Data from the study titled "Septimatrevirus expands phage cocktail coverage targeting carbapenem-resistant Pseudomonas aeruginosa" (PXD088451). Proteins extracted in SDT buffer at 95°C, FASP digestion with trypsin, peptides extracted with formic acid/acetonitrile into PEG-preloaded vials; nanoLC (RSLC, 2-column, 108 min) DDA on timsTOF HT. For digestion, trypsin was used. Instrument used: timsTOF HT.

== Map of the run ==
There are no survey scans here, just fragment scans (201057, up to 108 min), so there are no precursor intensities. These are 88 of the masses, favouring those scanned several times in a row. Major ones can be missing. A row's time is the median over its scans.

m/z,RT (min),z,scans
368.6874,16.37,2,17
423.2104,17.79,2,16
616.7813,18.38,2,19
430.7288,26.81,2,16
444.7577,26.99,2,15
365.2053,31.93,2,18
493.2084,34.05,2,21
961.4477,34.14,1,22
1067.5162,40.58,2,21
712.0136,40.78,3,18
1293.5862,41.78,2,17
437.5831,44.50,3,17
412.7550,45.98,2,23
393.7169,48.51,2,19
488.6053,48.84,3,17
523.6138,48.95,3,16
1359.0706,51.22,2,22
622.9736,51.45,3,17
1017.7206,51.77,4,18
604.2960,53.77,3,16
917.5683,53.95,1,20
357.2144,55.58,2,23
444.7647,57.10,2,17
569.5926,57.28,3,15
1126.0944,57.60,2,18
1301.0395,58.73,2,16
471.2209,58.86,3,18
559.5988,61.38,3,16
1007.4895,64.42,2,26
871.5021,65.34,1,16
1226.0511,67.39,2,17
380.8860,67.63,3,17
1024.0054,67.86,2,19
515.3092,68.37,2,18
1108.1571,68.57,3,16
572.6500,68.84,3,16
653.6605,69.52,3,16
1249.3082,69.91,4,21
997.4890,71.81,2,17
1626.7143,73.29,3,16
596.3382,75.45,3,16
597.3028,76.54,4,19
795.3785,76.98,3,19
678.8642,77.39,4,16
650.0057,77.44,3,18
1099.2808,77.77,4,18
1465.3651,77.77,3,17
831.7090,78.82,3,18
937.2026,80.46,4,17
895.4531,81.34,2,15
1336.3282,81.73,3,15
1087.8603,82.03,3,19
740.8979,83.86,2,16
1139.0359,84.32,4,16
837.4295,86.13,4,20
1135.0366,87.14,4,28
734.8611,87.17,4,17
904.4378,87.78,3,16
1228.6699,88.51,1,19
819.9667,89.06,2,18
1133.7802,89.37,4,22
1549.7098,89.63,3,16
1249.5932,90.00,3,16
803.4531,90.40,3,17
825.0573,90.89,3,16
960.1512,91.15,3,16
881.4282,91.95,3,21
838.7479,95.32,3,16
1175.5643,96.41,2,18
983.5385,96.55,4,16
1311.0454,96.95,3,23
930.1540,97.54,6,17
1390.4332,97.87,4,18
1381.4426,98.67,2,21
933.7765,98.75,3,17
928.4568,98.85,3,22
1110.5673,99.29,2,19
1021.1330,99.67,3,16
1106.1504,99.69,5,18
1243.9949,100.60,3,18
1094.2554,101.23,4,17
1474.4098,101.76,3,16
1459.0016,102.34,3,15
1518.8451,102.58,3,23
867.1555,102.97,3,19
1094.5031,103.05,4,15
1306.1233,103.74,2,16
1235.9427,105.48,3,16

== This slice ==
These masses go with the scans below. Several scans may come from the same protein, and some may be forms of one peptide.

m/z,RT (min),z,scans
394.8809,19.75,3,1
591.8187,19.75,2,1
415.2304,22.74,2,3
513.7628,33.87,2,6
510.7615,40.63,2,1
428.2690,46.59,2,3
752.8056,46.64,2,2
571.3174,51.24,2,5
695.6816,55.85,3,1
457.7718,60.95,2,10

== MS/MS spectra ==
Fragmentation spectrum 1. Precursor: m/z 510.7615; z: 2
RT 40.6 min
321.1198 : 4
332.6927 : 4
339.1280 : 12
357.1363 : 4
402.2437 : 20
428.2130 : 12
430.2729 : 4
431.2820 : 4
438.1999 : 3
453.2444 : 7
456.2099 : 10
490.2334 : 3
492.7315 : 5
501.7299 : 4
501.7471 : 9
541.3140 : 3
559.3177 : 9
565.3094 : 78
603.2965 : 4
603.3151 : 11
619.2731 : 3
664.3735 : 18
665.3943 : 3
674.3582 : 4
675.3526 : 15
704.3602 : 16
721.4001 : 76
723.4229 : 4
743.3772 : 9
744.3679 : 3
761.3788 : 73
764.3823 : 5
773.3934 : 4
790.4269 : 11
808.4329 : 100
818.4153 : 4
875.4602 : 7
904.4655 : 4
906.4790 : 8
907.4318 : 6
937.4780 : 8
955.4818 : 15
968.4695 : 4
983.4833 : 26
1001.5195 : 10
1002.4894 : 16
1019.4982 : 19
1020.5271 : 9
Interpretation: DPSGVYLNR
Conf.: 99%
Alternatives: none close
Ion assignments: 332.6927 -> y5++; 339.1280 -> b4-H2O+; 357.1363 -> b4+; 402.2437 -> y3+; 428.2130 -> a5+; 438.1999 -> b5-H2O+; 453.2444 -> y8++; 456.2099 -> b5+; 565.3094 -> y4+; 619.2731 -> b6+; 664.3735 -> y5+; 721.4001 -> y6+; 790.4269 -> y7-H2O+; 808.4329 -> y7+

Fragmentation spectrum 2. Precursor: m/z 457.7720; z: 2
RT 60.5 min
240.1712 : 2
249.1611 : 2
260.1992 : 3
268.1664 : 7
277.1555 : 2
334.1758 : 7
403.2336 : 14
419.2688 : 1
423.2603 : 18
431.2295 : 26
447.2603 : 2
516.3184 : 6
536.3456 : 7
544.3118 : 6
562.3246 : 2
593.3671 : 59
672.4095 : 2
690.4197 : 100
Interpretation: no reliable match

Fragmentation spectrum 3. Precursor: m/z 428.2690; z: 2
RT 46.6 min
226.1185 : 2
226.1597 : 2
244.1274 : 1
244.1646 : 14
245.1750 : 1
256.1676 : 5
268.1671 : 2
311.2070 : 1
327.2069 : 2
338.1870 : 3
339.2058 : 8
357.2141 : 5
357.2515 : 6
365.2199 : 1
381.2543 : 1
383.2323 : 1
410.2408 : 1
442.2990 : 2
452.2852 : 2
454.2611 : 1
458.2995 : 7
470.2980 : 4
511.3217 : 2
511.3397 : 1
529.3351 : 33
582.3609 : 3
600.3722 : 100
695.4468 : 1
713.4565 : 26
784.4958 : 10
Interpretation: AAIAATLPK
Conf.: 99%
Alternatives: none close
Ion assignments: 244.1646 -> y2+; 256.1676 -> b3+; 327.2069 -> b4+; 357.2141 -> int(IAAT); 357.2515 -> y3+; 383.2323 -> int(ATLP); 458.2995 -> y4+; 511.3217 -> y5-H2O+; 529.3351 -> y5+; 582.3609 -> y6-H2O+; 600.3722 -> y6+; 695.4468 -> y7-H2O+; 713.4565 -> y7+; 784.4958 -> y8+

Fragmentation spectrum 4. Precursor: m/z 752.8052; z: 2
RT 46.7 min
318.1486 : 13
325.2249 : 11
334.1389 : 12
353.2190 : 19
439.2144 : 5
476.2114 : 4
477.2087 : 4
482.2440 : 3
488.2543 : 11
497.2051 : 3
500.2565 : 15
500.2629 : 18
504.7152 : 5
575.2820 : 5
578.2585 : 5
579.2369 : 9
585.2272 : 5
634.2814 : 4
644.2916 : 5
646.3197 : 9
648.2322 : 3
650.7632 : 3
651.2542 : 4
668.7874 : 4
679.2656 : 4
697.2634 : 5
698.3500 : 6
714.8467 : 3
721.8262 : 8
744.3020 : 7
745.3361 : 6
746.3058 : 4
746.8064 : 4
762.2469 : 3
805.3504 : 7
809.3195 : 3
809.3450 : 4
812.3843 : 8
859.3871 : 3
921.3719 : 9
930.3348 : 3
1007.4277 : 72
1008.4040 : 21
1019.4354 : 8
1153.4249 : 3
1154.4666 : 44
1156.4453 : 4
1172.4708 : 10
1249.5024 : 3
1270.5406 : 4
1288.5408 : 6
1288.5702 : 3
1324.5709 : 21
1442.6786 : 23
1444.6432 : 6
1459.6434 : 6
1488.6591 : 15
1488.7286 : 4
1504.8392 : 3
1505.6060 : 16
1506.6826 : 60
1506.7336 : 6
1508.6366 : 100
Interpretation: GFEYSDC[+57.0215]AVDDAR
Conf.: 90%
Alternatives: none close
Ion assignments: 334.1389 -> b3+; 476.2114 -> y4+; 497.2051 -> b4+; 504.7152 -> y9++; 575.2820 -> y5+; 646.3197 -> y6+; 650.7632 -> y11++; 744.3020 -> prec-NH3++; 921.3719 -> y8+; 930.3348 -> b8+; 1008.4040 -> y9+

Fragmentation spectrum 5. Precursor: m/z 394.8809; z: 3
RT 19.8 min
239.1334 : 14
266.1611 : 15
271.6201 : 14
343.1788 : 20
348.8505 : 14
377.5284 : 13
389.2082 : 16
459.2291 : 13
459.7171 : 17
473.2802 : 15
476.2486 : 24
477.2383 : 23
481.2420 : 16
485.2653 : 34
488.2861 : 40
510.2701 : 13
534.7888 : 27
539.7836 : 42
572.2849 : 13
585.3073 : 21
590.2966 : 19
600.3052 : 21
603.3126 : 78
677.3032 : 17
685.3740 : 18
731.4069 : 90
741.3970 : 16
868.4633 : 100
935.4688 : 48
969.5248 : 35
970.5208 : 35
Interpretation: NVTHKDEAIR
Conf.: 99%
Alternatives: none close
Ion assignments: 266.1611 -> int(HK); 389.2082 -> prec-NH3+++; 476.2486 -> y8-H2O++; 485.2653 -> y8++; 488.2861 -> y4+; 534.7888 -> y9++; 585.3073 -> y5-H2O+; 603.3126 -> y5+; 731.4069 -> y6+; 868.4633 -> y7+; 969.5248 -> y8+; 970.5208 -> y8+ iso1

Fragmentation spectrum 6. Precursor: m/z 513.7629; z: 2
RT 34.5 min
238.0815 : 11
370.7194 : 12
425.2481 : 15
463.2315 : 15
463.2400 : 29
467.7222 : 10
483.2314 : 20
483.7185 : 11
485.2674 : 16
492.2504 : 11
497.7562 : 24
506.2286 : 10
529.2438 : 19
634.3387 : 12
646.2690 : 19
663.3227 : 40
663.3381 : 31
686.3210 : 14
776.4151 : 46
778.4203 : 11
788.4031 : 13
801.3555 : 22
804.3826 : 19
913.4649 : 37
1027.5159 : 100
Interpretation: none found

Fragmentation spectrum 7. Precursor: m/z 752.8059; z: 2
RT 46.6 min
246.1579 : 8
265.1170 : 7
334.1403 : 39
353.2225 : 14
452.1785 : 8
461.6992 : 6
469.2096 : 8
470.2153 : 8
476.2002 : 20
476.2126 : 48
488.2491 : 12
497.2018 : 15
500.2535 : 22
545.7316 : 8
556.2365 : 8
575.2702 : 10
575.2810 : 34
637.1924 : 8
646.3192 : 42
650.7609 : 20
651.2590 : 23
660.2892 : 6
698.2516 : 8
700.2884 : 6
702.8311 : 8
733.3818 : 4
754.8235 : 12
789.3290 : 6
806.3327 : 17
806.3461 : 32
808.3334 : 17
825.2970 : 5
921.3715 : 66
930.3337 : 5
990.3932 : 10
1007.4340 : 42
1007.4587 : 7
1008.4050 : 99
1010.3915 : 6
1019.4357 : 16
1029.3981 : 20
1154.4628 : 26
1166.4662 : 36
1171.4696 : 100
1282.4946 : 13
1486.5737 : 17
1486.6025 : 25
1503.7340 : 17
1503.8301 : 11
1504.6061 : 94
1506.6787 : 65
The same precursor as scan 4 and at about the same time. The peaks in common include that scan's b4+, b8+, y4+, y5+, y6+, y8+, y9+ and y11++.
Interpretation: GFEYSDC[+57.0215]AVDDAR
Conf.: 99%
Alternatives: none close
Ion assignments: 246.1579 -> y2+; 334.1403 -> b3+; 452.1785 -> y8-H2O++; 469.2096 -> a4+; 476.2126 -> y4+; 497.2018 -> b4+; 575.2810 -> y5+; 646.3192 -> y6+; 650.7609 -> y11++; 651.2590 -> y11++ iso1; 789.3290 -> y7-NH3+; 806.3461 -> y7+; 921.3715 -> y8+; 930.3337 -> b8+; 990.3932 -> y9-H2O+; 1008.4050 -> y9+; 1029.3981 -> b9+; 1171.4696 -> y10+; 1282.4946 -> y11-H2O+; 1504.6061 -> prec+

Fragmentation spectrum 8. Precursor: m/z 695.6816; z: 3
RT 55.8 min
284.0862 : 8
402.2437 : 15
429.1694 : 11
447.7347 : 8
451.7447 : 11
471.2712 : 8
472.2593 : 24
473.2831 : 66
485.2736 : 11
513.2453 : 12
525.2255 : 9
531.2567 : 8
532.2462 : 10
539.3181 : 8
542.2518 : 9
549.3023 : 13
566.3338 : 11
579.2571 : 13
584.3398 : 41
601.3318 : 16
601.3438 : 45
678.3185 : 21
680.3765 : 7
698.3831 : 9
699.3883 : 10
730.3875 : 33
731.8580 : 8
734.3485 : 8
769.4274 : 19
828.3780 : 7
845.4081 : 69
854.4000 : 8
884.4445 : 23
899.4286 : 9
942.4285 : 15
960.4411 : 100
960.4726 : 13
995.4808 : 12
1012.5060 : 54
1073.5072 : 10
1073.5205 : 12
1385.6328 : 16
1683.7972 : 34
Interpretation: VGSVQLNADQLDDEQAVQR
Conf.: 99%
Alternatives: none close
Ion assignments: 402.2437 -> y3+; 429.1694 -> int(NADQ); 473.2831 -> y4+; 566.3338 -> b6-H2O+; 584.3398 -> b6+; 601.3438 -> y5+; 680.3765 -> b7-H2O+; 698.3831 -> b7+; 730.3875 -> y6+; 769.4274 -> b8+; 828.3780 -> y7-NH3+; 845.4081 -> y7+; 884.4445 -> b9+; 942.4285 -> y8-H2O+; 960.4411 -> y8+; 995.4808 -> b10-NH3+; 1012.5060 -> b10+; 1073.5205 -> y9+; 1683.7972 -> b16+

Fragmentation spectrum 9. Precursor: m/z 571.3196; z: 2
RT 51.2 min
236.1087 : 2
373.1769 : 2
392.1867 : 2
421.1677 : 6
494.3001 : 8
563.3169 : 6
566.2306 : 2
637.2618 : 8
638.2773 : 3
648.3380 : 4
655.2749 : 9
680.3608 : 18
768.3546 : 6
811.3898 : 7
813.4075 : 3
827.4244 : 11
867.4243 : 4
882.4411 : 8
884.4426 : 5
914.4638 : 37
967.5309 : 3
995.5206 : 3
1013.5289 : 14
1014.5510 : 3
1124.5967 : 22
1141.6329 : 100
Interpretation: KVSFGEYALK
Conf.: 99%
Alternatives: none close
Ion assignments: 494.3001 -> y4+; 648.3380 -> b6+; 680.3608 -> y6+; 811.3898 -> b7+; 827.4244 -> y7+; 882.4411 -> b8+; 914.4638 -> y8+; 967.5309 -> a9+; 995.5206 -> b9+; 1013.5289 -> y9+; 1141.6329 -> prec+

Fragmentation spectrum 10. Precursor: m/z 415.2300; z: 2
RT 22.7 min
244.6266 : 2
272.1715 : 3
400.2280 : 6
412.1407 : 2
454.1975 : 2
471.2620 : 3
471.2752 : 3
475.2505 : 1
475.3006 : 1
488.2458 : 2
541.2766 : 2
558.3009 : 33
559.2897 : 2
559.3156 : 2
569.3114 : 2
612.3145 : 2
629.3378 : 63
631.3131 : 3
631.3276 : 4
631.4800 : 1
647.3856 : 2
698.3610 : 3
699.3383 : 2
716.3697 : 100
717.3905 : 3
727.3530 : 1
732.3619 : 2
Interpretation: ISASAQPR
Conf.: 99%
Alternatives: none close
Ion assignments: 272.1715 -> y2+; 400.2280 -> y3+; 471.2620 -> y4+; 541.2766 -> y5-NH3+; 558.3009 -> y5+; 612.3145 -> y6-NH3+; 629.3378 -> y6+; 698.3610 -> y7-H2O+; 699.3383 -> y7-NH3+; 716.3697 -> y7+

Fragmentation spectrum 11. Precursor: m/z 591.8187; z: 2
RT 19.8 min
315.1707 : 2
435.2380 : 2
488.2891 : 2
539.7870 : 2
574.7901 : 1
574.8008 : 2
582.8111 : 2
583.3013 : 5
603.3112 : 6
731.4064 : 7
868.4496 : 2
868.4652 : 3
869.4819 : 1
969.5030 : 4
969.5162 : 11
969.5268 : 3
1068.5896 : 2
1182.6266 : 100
Same neutral mass as scan 5, in a different charge state and at about the same time. Recurring here: that scan's y4+, y5+, y6+, y7+ and y8+.
Interpretation: NVTHKDEAIR
Conf.: 99%
Alternatives: none close
Ion assignments: 315.1707 -> b3+; 488.2891 -> y4+; 582.8111 -> prec-H2O++; 583.3013 -> prec-NH3++; 603.3112 -> y5+; 731.4064 -> y6+; 868.4652 -> y7+; 969.5162 -> y8+; 1068.5896 -> y9+; 1182.6266 -> prec+

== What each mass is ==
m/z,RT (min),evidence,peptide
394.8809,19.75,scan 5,NVTHKDEAIR
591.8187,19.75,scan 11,NVTHKDEAIR
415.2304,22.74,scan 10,ISASAQPR
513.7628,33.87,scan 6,not assigned
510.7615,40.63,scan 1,DPSGVYLNR
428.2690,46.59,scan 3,AAIAATLPK
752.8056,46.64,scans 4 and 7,GFEYSDC[+57.0215]AVDDAR
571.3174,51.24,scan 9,KVSFGEYALK
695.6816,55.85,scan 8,VGSVQLNADQLDDEQAVQR
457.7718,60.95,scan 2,not assigned